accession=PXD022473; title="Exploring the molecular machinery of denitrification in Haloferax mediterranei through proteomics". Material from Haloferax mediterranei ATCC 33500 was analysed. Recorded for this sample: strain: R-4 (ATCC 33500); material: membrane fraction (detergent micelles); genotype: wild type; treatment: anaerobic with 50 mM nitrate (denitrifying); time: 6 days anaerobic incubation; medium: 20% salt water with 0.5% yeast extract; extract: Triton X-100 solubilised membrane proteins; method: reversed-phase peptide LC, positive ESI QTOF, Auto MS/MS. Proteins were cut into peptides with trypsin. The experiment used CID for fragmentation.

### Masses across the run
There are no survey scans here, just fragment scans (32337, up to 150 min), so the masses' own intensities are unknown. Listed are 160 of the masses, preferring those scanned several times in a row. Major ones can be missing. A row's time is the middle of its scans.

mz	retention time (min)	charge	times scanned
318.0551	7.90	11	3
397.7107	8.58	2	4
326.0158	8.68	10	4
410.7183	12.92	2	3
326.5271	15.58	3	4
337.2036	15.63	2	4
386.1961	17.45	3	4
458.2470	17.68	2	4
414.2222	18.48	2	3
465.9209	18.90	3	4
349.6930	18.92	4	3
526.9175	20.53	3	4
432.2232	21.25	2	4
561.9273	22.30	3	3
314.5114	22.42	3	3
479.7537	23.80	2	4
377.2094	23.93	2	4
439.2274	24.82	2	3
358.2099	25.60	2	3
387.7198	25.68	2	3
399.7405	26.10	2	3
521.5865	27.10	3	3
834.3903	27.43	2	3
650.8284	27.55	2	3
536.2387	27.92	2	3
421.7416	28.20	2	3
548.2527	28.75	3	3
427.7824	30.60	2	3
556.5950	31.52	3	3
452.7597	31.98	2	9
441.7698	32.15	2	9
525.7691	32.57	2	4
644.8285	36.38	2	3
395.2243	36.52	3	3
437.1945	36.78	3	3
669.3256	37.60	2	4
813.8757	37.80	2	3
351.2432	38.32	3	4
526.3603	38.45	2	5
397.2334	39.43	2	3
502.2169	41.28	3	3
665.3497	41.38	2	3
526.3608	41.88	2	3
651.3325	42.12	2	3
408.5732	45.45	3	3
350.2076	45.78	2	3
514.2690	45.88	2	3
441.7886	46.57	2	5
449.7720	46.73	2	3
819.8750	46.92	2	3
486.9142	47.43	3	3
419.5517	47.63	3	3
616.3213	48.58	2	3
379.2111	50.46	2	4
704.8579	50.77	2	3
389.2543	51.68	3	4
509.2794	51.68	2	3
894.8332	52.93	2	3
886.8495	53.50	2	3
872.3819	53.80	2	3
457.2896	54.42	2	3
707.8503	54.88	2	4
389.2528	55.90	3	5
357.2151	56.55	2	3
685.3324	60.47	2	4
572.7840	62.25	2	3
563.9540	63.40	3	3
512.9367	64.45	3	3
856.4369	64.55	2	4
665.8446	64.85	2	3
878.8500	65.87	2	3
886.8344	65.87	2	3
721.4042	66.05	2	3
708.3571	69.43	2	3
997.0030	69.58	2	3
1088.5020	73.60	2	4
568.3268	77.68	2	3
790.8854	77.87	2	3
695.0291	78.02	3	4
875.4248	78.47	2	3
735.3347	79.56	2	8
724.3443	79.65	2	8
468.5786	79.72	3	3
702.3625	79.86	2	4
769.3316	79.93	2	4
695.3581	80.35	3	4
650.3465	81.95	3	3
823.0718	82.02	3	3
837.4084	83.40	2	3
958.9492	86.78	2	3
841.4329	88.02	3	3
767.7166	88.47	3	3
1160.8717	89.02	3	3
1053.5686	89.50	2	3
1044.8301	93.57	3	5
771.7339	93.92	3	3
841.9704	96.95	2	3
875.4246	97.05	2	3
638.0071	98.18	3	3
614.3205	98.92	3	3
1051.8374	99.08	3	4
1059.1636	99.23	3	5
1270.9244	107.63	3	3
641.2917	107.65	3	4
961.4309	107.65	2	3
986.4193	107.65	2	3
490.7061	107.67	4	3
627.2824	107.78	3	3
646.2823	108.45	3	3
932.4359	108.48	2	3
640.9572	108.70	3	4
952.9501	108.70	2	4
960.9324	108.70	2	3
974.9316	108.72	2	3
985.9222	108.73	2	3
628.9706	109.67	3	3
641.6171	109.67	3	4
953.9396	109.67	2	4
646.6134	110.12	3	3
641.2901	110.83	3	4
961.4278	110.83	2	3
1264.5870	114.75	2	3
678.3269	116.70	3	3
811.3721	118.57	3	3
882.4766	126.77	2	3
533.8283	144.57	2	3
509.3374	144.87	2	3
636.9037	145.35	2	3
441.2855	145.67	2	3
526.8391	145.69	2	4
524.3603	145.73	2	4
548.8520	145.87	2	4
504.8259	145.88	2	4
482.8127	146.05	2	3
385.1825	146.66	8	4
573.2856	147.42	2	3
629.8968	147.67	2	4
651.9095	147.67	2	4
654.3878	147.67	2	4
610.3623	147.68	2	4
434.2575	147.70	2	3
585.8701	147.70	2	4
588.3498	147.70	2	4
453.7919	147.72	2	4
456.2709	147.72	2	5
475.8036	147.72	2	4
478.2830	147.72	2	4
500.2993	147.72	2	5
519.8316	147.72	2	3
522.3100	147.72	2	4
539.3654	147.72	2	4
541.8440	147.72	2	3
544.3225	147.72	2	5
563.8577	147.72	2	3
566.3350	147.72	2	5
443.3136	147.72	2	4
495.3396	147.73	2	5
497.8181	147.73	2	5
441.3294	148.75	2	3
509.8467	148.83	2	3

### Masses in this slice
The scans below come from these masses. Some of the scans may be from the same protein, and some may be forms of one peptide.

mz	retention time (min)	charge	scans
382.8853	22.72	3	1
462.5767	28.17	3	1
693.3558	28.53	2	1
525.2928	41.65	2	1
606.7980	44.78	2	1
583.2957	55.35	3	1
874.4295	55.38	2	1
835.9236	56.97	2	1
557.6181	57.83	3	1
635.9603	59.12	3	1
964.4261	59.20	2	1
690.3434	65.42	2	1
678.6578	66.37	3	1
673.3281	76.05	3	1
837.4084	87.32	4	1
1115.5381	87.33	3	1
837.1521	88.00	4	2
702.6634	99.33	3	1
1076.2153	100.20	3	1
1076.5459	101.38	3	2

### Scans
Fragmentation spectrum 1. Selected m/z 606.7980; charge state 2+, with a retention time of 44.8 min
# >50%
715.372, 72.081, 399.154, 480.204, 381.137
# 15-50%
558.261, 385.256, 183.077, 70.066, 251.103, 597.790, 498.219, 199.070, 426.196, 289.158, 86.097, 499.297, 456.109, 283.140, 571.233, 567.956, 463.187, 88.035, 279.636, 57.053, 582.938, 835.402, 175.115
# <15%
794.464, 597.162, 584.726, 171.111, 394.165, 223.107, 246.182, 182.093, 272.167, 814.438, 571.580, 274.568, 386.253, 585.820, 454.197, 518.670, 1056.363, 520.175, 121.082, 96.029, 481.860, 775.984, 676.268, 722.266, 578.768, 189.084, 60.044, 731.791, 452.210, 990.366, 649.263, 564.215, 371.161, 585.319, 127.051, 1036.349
Ranking:
#1 (pyro)-QADTVSENPLR (confidence 0.99)
From: DNA polymerase III subunit beta (dps, I3R581)
Explained peaks:
ion	m/z
imm. S	60.04
imm. P	70.07
imm. V	72.08
imm. L/I	86.10
b2	183.08
b4-H2O	381.14
y3	385.26
b4	399.15
b5-H2O	480.20
b5	498.22
y4	499.30
p-H2O++	597.79
y6	715.37
y7	814.44

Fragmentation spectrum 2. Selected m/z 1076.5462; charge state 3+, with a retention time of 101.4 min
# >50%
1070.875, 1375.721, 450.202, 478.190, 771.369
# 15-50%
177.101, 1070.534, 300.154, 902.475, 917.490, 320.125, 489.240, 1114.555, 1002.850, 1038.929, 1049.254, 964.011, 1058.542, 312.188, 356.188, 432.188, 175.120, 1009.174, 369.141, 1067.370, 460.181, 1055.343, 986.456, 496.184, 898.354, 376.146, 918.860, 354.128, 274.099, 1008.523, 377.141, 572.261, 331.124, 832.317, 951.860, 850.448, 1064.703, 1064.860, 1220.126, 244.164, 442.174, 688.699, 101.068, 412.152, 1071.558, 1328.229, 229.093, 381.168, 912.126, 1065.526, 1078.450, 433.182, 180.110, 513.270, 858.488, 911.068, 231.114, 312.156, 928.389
Ranking:
#1 GFN(deam)GTPTILVNGEQVKPTWDAIQTAVENAR (confidence 0.50)
From: DsbA family protein (dsbG, I3R405), if the peptide is right
Explained peaks:
ion	m/z
y1	175.12
a2	177.10
int TPT	300.15
b3	320.13
b4	377.14
a5	450.20
b5-H2O	460.18
b5	478.19
y4	489.24
b8-H2O	771.37
y15++	850.45
b9	902.48
y17++	964.01
y28+++	1008.52
p-H2O+++	1070.53
p-NH3+++	1070.88
y22++	1220.13
y25++	1375.72

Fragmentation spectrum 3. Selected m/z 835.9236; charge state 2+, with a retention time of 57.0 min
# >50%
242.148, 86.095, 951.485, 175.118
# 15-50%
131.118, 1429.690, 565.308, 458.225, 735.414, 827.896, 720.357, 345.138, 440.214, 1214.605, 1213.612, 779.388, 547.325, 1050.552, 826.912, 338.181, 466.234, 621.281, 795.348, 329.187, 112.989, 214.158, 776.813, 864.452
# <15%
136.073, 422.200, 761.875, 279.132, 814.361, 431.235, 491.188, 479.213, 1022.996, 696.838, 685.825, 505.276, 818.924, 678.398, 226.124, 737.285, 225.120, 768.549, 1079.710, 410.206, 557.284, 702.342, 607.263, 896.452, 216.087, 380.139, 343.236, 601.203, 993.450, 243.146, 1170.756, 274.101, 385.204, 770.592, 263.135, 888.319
Ranking:
#1 LQSEYVSEGIVQYR (confidence 0.99)
From: DsbA family protein (dsbG, I3R405)
Explained peaks:
ion	m/z
imm. L/I	86.10
imm. Y	136.07
y1	175.12
a2	214.16
b2-NH3	225.12
b2	242.15
int YV	263.14
int SEG	274.10
b3	329.19
y2	338.18
int QSE	345.14
b4-H2O	440.21
b4	458.23
y3	466.23
int SEYV	479.21
y4	565.31
b5	621.28
y5	678.40
b6-H2O	702.34
b6	720.36
y6	735.41
y13++	779.39
p-H2O++	826.91
y7	864.45
y8	951.49
b9	993.45
y9	1050.55
y10	1213.61
y10 iso1	1214.61
y12	1429.69

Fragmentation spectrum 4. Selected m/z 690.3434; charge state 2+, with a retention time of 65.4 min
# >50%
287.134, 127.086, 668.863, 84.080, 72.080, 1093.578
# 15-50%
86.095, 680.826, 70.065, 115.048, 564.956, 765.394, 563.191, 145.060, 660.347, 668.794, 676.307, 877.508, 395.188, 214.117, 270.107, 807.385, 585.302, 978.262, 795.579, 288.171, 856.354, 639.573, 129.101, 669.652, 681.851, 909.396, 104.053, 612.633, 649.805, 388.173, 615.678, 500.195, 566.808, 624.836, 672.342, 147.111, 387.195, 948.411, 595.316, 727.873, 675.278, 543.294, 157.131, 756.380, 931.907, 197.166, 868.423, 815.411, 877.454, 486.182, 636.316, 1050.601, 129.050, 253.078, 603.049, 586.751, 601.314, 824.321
Ranking: none found

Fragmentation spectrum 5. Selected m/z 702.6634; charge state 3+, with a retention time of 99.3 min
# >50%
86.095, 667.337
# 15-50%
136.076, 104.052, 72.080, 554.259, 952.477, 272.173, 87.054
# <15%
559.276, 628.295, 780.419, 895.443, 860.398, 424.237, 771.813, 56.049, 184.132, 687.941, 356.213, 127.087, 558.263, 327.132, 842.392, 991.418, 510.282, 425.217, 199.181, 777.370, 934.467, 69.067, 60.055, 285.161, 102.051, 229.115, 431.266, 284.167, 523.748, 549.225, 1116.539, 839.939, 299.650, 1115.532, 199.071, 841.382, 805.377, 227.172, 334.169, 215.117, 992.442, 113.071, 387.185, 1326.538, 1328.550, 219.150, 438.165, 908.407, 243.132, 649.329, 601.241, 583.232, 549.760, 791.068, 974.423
Ranking:
#1 TSLSNDLEMYGDIIESYR (confidence 0.90)
From: DNA polymerase III subunit beta (dps, I3R581)
Explained peaks:
ion	m/z
imm. L/I	86.10
imm. N	87.05
imm. M	104.05
imm. Y	136.08
int II-CO	199.18
int II	227.17
int DL	229.12
int LE	243.13
y5++	334.17
int IIE	356.21
y3	425.22
y9-NH3++	549.76
y4	554.26
y9++	558.26
b6-NH3	601.24
y5-H2O	649.33
y5	667.34
y6	780.42
b8-H2O	842.39
b8	860.40
y7	895.44
y8-H2O	934.47
y8	952.48
b9-NH3	974.42
b9	991.42
y9	1115.53
y9 iso1	1116.54
b12	1326.54

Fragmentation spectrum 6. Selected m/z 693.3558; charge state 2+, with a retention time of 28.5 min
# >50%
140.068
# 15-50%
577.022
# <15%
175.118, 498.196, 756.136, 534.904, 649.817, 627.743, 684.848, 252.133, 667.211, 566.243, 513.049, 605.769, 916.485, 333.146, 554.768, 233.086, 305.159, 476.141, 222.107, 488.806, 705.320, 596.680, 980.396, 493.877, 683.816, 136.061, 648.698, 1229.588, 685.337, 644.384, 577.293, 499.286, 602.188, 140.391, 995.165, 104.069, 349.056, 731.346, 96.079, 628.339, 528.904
Ranking:
#1 RQADTVSENPLR (confidence 0.90)
From: DNA polymerase III subunit beta (dps, I3R581)
Explained peaks:
ion	m/z
y1	175.12
y5	628.34
p-NH3++	684.85
y11	1229.59

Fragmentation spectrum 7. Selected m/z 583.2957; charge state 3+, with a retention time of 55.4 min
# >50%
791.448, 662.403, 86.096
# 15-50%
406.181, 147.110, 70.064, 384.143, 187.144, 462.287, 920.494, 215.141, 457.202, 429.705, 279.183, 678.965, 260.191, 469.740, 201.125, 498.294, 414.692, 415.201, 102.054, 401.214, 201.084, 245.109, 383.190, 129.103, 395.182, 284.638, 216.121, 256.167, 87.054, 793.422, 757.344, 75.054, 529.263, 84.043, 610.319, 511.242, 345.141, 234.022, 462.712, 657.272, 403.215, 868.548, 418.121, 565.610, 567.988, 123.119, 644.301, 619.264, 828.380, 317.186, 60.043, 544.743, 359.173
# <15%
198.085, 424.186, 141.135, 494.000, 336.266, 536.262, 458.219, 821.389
Ranking:
#1 QSELAGGNAEESLTTLK (confidence 0.99)
From: DsbA family protein (dsbG, I3R405)
Explained peaks:
ion	m/z
imm. S	60.04
imm. E-H2O	84.04
imm. L/I	86.10
imm. N	87.05
imm. E	102.05
y1-H2O	129.10
y1	147.11
b2-H2O	198.09
y5-H2O++	279.18
b3	345.14
int SLTT	403.22
b4	458.22
y4	462.29
b5-H2O	511.24
b5	529.26
y12++	610.32
y6	662.40
b8	757.34
y7	791.45
b9	828.38
y8	920.49

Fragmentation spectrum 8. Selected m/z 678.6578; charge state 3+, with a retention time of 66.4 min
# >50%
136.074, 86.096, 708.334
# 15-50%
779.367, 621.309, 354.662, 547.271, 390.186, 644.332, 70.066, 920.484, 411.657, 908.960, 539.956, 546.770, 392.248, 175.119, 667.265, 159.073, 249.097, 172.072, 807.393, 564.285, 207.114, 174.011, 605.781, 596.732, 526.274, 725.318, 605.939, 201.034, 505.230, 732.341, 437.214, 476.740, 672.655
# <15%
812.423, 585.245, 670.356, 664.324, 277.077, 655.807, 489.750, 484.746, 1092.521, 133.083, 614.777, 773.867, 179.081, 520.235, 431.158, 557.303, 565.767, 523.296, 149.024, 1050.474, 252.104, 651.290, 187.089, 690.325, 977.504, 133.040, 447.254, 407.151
Ranking:
#1 EHIGLAEGLGDYASGEM(ox)LR (confidence 0.99)
From: DNA polymerase III subunit beta (dps, I3R581)
Explained peaks:
ion	m/z
imm. L/I	86.10
imm. Y	136.07
y1	175.12
b2-H2O	249.10
y7++	390.19
b4	437.21
y9-H2O++	520.24
b11++	546.77
y5-CH4SO	557.30
y4	564.29
y11-NH3++	605.78
y5	621.31
y6-CH4SO	644.33
p-H2O+++	672.66
y6-H2O	690.33
y6	708.33
y7	779.37
b8	807.39
b9	920.48
b10	977.50
b11	1092.52

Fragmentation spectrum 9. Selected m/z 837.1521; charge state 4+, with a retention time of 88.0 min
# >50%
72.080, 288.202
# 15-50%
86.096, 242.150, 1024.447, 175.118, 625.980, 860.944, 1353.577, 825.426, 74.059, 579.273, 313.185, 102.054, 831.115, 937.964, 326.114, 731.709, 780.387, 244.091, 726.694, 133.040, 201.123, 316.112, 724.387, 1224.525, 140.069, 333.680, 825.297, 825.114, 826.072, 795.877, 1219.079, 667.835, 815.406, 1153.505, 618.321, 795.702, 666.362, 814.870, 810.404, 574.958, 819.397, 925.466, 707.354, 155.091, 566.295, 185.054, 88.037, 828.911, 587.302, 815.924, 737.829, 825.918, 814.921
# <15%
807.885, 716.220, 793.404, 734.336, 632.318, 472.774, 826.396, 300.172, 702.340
Ranking:
#1 IQALGGVPHASMATLSDAATVEAEDEDVYDIR via the M+1 peak (confidence 0.90)
From: DNA polymerase III subunit beta (dps, I3R581)
Explained peaks:
ion	m/z
imm. V	72.08
imm. T	74.06
imm. L/I	86.10
imm. E	102.05
y1	175.12
int LS	201.12
b2	242.15
y2	288.20
b3	313.19
int AED	316.11
b10++	472.77
y4	566.30
b14++	667.84
b15++	724.39
y6	780.39
b17++	825.43
b18++	860.94
b20-H2O++	937.96
y8	1024.45
y9	1153.51
y10	1224.53
y11	1353.58

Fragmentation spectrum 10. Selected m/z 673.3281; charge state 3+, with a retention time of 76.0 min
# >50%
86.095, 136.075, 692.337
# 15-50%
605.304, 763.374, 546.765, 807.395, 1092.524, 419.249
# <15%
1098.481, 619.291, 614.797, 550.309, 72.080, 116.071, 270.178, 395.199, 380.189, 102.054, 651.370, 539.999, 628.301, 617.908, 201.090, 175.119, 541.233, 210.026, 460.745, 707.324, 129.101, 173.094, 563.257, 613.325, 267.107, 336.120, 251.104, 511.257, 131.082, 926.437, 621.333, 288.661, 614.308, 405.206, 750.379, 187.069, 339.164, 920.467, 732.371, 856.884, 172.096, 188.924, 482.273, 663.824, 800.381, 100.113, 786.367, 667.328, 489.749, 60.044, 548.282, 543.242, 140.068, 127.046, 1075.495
Compared with scan 8, this peptide measures about 15.99 Da lighter. The peaks in common include scan 8's b8, b9, b11, b11++ and y1. Moved by the same mass: scan 8's y4 to 548.28, y6 to 692.34, y7 to 763.37.
Ranking:
#1 EHIGLAEGLGDYASGEMLR (confidence 0.99)
From: DNA polymerase III subunit beta (dps, I3R581)
Explained peaks:
ion	m/z
imm. S	60.04
imm. L/I	86.10
a1	102.05
imm. Y	136.08
y1	175.12
int EG	187.07
b2	267.11
int GDY	336.12
b3	380.19
b8-H2O++	395.20
y3	419.25
b9++	460.75
y10-NH3++	541.23
b11++	546.77
y4	548.28
b5	550.31
y5	605.30
b12-H2O++	619.29
b6	621.33
b12++	628.30
b13++	663.82
p-H2O+++	667.33
y6	692.34
b14++	707.32
b7-H2O	732.37
b7	750.38
y7	763.37
b16++	800.38
b8	807.40
b17-H2O++	856.88
b9	920.47
y8	926.44
b11	1092.52
y10	1098.48

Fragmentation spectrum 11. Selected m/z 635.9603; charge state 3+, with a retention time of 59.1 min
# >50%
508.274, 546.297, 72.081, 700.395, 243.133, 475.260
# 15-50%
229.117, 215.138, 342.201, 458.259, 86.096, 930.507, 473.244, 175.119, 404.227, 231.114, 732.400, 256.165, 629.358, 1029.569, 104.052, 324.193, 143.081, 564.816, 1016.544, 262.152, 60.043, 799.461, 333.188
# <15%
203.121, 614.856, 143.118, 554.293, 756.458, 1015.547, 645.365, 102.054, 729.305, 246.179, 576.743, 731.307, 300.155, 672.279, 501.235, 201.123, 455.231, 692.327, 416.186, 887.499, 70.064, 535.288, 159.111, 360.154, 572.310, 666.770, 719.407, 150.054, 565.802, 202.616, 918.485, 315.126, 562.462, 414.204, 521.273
Ranking:
#1 DLANDAELDGC(cam)SVAAAASR (confidence 0.99)
From: DsbA family protein (dsbG, I3R405)
Explained peaks:
ion	m/z
imm. S	60.04
imm. V	72.08
imm. L/I	86.10
imm. E	102.05
y1	175.12
a2	201.12
y4++	202.62
b2	229.12
y2	262.15
b3	300.16
y3	333.19
y4	404.23
b4	414.20
y5	475.26
y6	546.30
y7	645.37
b7	729.31
y8	732.40

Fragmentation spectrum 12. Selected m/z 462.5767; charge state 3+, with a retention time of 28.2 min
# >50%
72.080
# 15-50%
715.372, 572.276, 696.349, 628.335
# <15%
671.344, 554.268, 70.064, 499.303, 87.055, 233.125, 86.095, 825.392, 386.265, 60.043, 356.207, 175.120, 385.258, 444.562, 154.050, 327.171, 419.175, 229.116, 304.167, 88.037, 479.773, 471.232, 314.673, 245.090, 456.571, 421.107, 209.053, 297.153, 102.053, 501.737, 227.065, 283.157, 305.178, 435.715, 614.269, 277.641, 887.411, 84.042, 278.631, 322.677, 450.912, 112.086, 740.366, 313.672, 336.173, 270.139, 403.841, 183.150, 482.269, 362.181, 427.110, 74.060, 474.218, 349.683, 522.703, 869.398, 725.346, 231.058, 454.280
Compared with scan 1, the neutral mass is about 173.13 Da heavier. The peaks in common include that scan's y3, y4 and y6. Shifted by that mass: that scan's b2 to 356.21 (b3 here), b4 to 572.28 (b5 here), b5 to 671.34 (b6 here).
Ranking:
#1 RQADTVSENPLR (confidence 0.99)
From: DNA polymerase III subunit beta (dps, I3R581)
Explained peaks:
ion	m/z
imm. S	60.04
imm. P	70.06
imm. V	72.08
imm. T	74.06
imm. L/I	86.10
imm. N	87.06
imm. E	102.05
imm. R-NH3	112.09
y1	175.12
b5-H2O++	277.64
y5++	314.67
b6-H2O++	327.17
b6++	336.17
y6-NH3++	349.68
b3	356.21
y3	385.26
p-H2O+++	456.57
b4	471.23
y4-NH3	482.27
y4	499.30
b5-H2O	554.27
b5	572.28
y5	628.34
b6	671.34
y6	715.37
b7-H2O	740.37
b8-H2O	869.40
b8	887.41

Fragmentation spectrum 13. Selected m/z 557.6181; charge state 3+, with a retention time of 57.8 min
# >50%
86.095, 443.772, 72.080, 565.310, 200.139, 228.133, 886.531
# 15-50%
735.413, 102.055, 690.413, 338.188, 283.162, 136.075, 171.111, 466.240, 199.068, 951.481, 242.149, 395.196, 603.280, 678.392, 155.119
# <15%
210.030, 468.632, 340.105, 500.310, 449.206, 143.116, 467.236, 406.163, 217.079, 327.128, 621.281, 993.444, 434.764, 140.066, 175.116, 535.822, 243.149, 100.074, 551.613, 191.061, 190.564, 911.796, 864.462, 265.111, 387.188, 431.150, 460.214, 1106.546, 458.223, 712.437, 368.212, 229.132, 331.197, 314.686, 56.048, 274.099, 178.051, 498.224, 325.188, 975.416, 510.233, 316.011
Same neutral mass as scan 3, at another charge. The peaks in common include scan 3's y1, y2, y3, y4, y5, y6, y7 and y8.
Ranking:
#1 LQSEYVSEGIVQYR (confidence 0.99)
From: DsbA family protein (dsbG, I3R405)
Explained peaks:
ion	m/z
imm. V	72.08
imm. L/I	86.10
imm. E	102.06
imm. Y	136.08
int GI-CO	143.12
int GI	171.11
y1	175.12
int VQ-CO	200.14
int VQ	228.13
b2	242.15
y4++	283.16
y2	338.19
y6++	368.21
int SEGI	387.19
y3-NH3	449.21
b4	458.22
y3	466.24
y8-H2O++	467.24
p-H2O+++	551.61
y4	565.31
b5-H2O	603.28
b5	621.28
y5	678.39
y6	735.41
y7	864.46
y8	951.48
b9	993.44
b10	1106.55

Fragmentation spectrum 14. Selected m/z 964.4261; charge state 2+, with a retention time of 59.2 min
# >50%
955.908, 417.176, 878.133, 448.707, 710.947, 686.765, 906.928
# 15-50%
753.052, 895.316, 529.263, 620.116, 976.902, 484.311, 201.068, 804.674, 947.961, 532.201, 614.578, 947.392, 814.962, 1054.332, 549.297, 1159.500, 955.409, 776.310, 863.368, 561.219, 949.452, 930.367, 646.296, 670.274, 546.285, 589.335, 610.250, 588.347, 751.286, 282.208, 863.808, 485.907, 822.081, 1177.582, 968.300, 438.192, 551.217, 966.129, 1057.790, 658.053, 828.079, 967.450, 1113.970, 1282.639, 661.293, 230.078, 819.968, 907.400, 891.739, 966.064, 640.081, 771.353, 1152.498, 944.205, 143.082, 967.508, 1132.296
Ranking:
#1 DLANDAELDGC(cam)SVAAAASR + a sodium ion in place of a proton (+21.982 Da) (site open) (confidence 0.35)
From: DsbA family protein (dsbG, I3R405), if the peptide is right
Explained peaks:
ion	m/z
y6-NH3	529.26
b5	551.22
b7	751.29
y10	949.45
p-H2O++	955.41
p-NH3++	955.91
y12	1177.58

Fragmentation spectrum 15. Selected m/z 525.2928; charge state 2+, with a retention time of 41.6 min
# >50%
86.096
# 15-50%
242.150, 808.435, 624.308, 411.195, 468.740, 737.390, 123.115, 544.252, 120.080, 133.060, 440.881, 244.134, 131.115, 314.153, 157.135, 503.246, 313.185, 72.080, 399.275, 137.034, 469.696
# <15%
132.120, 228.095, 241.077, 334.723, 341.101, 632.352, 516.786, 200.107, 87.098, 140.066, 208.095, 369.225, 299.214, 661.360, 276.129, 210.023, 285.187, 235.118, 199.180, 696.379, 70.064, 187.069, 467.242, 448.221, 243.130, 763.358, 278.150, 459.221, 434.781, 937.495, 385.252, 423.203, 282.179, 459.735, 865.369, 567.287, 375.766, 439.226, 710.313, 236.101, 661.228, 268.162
Ranking:
#1 IQALGGVPHAS (confidence 0.99)
From: DNA polymerase III subunit beta (dps, I3R581)
Explained peaks:
ion	m/z
imm. P	70.06
imm. V	72.08
imm. L/I	86.10
imm. L/I iso1	87.10
b2	242.15
a3	285.19
b3	313.19
y4	411.20
y10-H2O++	459.74
y10++	468.74
p-NH3++	516.79
y6	567.29
y7	624.31
y8	737.39
y9	808.44

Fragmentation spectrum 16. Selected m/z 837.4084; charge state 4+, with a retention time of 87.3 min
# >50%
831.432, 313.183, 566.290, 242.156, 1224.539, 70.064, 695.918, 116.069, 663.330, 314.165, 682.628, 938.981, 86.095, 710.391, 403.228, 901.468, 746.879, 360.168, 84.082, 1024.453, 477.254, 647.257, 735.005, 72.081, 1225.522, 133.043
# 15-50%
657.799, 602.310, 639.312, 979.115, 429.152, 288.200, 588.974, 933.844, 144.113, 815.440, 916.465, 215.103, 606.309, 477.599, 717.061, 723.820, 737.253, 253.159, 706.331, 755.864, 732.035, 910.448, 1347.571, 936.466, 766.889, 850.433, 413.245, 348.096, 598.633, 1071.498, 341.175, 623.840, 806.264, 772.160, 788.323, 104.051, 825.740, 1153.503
Ranking:
#1 IQALGGVPHASMATLSDAATVEAEDEDVYDIR via the M+2 peak (confidence 0.60)
From: DNA polymerase III subunit beta (dps, I3R581), if the peptide is right
Explained peaks:
ion	m/z
imm. P	70.06
imm. V	72.08
imm. L/I	86.10
imm. M	104.05
y2	288.20
b3	313.18
y3	403.23
y4	566.29
y8	1024.45
y9	1153.50
y10	1224.54

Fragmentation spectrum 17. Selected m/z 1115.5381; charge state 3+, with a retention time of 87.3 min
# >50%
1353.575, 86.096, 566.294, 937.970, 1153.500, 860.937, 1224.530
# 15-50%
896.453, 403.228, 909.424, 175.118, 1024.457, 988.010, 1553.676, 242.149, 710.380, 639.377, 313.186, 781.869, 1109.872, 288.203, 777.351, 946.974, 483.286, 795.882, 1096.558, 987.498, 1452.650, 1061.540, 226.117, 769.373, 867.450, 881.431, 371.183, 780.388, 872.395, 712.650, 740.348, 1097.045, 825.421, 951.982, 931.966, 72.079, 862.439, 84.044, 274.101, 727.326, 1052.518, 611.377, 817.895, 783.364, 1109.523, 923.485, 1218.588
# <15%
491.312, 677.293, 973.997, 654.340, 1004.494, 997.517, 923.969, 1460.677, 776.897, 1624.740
Ranking:
#1 IQALGGVPHASMATLSDAATVEAEDEDVYDIR (confidence 0.99)
From: DNA polymerase III subunit beta (dps, I3R581)
Explained peaks:
ion	m/z
imm. V	72.08
imm. E-H2O	84.04
imm. L/I	86.10
y1	175.12
b2	242.15
int SDA	274.10
y2	288.20
b3	313.19
y3	403.23
b5	483.29
y4	566.29
b7	639.38
y11++	677.29
y13++	777.35
y6	780.39
b17++	825.42
b18++	860.94
b19++	896.45
y7	909.42
b20-H2O++	937.97
b20++	946.97
b21-H2O++	987.50
b21-NH3++	988.01
y8	1024.46
b22-NH3++	1052.52
b23++	1096.56
p-H2O+++	1109.52
p-NH3+++	1109.87
y9	1153.50
b25++	1218.59
y10	1224.53
y11	1353.58
y12	1452.65
y13	1553.68
y14	1624.74

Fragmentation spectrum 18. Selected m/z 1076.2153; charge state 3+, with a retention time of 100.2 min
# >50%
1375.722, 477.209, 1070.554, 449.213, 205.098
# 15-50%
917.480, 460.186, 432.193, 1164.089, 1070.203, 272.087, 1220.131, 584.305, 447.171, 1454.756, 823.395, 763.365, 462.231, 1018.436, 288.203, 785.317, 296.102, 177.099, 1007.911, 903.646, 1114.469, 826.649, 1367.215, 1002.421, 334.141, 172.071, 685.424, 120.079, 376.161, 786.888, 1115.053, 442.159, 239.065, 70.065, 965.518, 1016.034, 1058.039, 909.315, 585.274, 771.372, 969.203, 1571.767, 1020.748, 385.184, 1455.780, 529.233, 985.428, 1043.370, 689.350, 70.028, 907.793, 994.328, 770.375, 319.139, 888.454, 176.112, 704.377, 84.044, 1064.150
Ranking:
#1 GFNGTPTILVNGEQVKPTWDAIQTAVENAR (confidence 0.60)
From: DsbA family protein (dsbG, I3R405), if the peptide is right
Explained peaks:
ion	m/z
imm. P	70.07
imm. E-H2O	84.04
imm. F	120.08
b2	205.10
b3	319.14
b4	376.16
int PTW	385.18
a5	449.21
b5-NH3	460.19
b5	477.21
b8-H2O	770.38
b8-NH3	771.37
y8	888.45
y22++	1220.13
y25-NH3++	1367.22
y25++	1375.72
y27++	1454.76
y14	1571.77

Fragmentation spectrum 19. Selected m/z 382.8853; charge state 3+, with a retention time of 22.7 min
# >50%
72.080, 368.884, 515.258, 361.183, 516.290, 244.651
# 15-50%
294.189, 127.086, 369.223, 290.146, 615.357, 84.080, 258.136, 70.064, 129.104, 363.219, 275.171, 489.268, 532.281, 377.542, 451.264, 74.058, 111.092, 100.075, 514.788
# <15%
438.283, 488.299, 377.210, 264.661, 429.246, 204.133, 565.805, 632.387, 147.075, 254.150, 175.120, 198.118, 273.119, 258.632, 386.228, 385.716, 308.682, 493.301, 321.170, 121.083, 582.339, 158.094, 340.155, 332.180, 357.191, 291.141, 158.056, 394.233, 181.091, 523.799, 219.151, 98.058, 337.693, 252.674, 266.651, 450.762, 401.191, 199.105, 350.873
Ranking:
#1 YRPVVK(carb)ADR (confidence 0.90)
From: DsbA family protein (dsbG, I3R405)
Explained peaks:
ion	m/z
imm. P	70.06
imm. V	72.08
y1-NH3	158.09
y1	175.12
y3++	181.09
y4-NH3++	258.14
y2-NH3	273.12
y2	290.15
y3	361.18
p-NH3+++	377.21
b7++	429.25
y4-NH3	515.26
b4	516.29
y4	532.28
b5	615.36

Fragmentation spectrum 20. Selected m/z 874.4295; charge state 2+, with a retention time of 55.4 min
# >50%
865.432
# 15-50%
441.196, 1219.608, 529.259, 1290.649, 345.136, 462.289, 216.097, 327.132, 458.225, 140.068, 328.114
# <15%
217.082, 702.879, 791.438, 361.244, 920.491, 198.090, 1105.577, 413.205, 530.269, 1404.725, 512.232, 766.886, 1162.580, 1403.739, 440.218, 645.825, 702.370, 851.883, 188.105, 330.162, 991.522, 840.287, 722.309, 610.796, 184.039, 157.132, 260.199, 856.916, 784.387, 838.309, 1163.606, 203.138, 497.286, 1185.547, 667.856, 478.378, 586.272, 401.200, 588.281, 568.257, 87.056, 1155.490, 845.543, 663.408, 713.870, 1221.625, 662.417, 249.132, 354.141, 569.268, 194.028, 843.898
The same neutral mass as scan 7, at another charge and at about the same time. The peaks in common include that scan's b3, b4, b5, y4, y6, y7 and y8.
Ranking:
#1 QSELAGGNAEESLTTLK (confidence 0.90)
From: DsbA family protein (dsbG, I3R405)
Explained peaks:
ion	m/z
imm. N	87.06
a2	188.11
b2-H2O	198.09
b2	216.10
int SE	217.08
y2	260.20
b3-H2O	327.13
b3-NH3	328.11
int SEL	330.16
b3	345.14
y3	361.24
int SELA	401.20
b4-H2O	440.22
b4-NH3	441.20
b4	458.23
y4	462.29
b5-NH3	512.23
b5	529.26
b6-NH3	569.27
b6	586.27
y13++	645.83
y6	662.42
y14++	702.37
y14++ iso1	702.88
y15++	766.89
y7	791.44
p-H2O++	865.43
y8	920.49
y9	991.52
y10	1105.58
b12-H2O	1155.49
y11	1162.58
y12	1219.61
y13	1290.65
y14	1403.74

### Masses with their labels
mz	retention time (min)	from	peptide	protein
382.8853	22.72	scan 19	YRPVVK(carb)ADR	dsbG
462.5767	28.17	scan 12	RQADTVSENPLR	dps
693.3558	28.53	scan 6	RQADTVSENPLR	dps
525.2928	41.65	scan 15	IQALGGVPHAS	dps
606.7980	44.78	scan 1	(pyro)-QADTVSENPLR	dps
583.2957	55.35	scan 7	QSELAGGNAEESLTTLK	dsbG
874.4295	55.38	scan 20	QSELAGGNAEESLTTLK	dsbG
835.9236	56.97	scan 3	LQSEYVSEGIVQYR	dsbG
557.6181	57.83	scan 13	LQSEYVSEGIVQYR	dsbG
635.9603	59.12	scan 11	DLANDAELDGC(cam)SVAAAASR	dsbG
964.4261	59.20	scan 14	DLANDAELDGC(cam)SVAAAASR with a sodium ion in place of a proton (+21.982 Da) (unlocalised) (only a guess)	dsbG, if the peptide is right
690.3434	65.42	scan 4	unlabelled	-
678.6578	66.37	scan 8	EHIGLAEGLGDYASGEM(ox)LR	dps
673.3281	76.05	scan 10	EHIGLAEGLGDYASGEMLR	dps
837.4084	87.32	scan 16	IQALGGVPHASMATLSDAATVEAEDEDVYDIR via the M+2 peak (uncertain)	dps, if the peptide is right
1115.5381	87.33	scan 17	IQALGGVPHASMATLSDAATVEAEDEDVYDIR	dps
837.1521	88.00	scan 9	IQALGGVPHASMATLSDAATVEAEDEDVYDIR via the M+1 peak	dps
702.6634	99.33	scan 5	TSLSNDLEMYGDIIESYR	dps
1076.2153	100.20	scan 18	GFNGTPTILVNGEQVKPTWDAIQTAVENAR (uncertain)	dsbG, if the peptide is right
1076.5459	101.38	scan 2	GFN(deam)GTPTILVNGEQVKPTWDAIQTAVENAR (uncertain)	dsbG, if the peptide is right

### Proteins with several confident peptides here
- Scans 1, 5, 6, 8, 9, 10, 12, 15 and 17: 6 peptides of DNA polymerase III subunit beta (dps, I3R581). These scans cover residues 9-20 and 84-152 of its 181 residues. Scan 16 may belong here too.
- Scans 3, 7, 11, 13, 19 and 20: 4 peptides of DsbA family protein (dsbG, I3R405). These scans cover residues 100-113, 156-191 and 194-202 of its 239 residues. Scans 2, 14 and 18 may belong here too.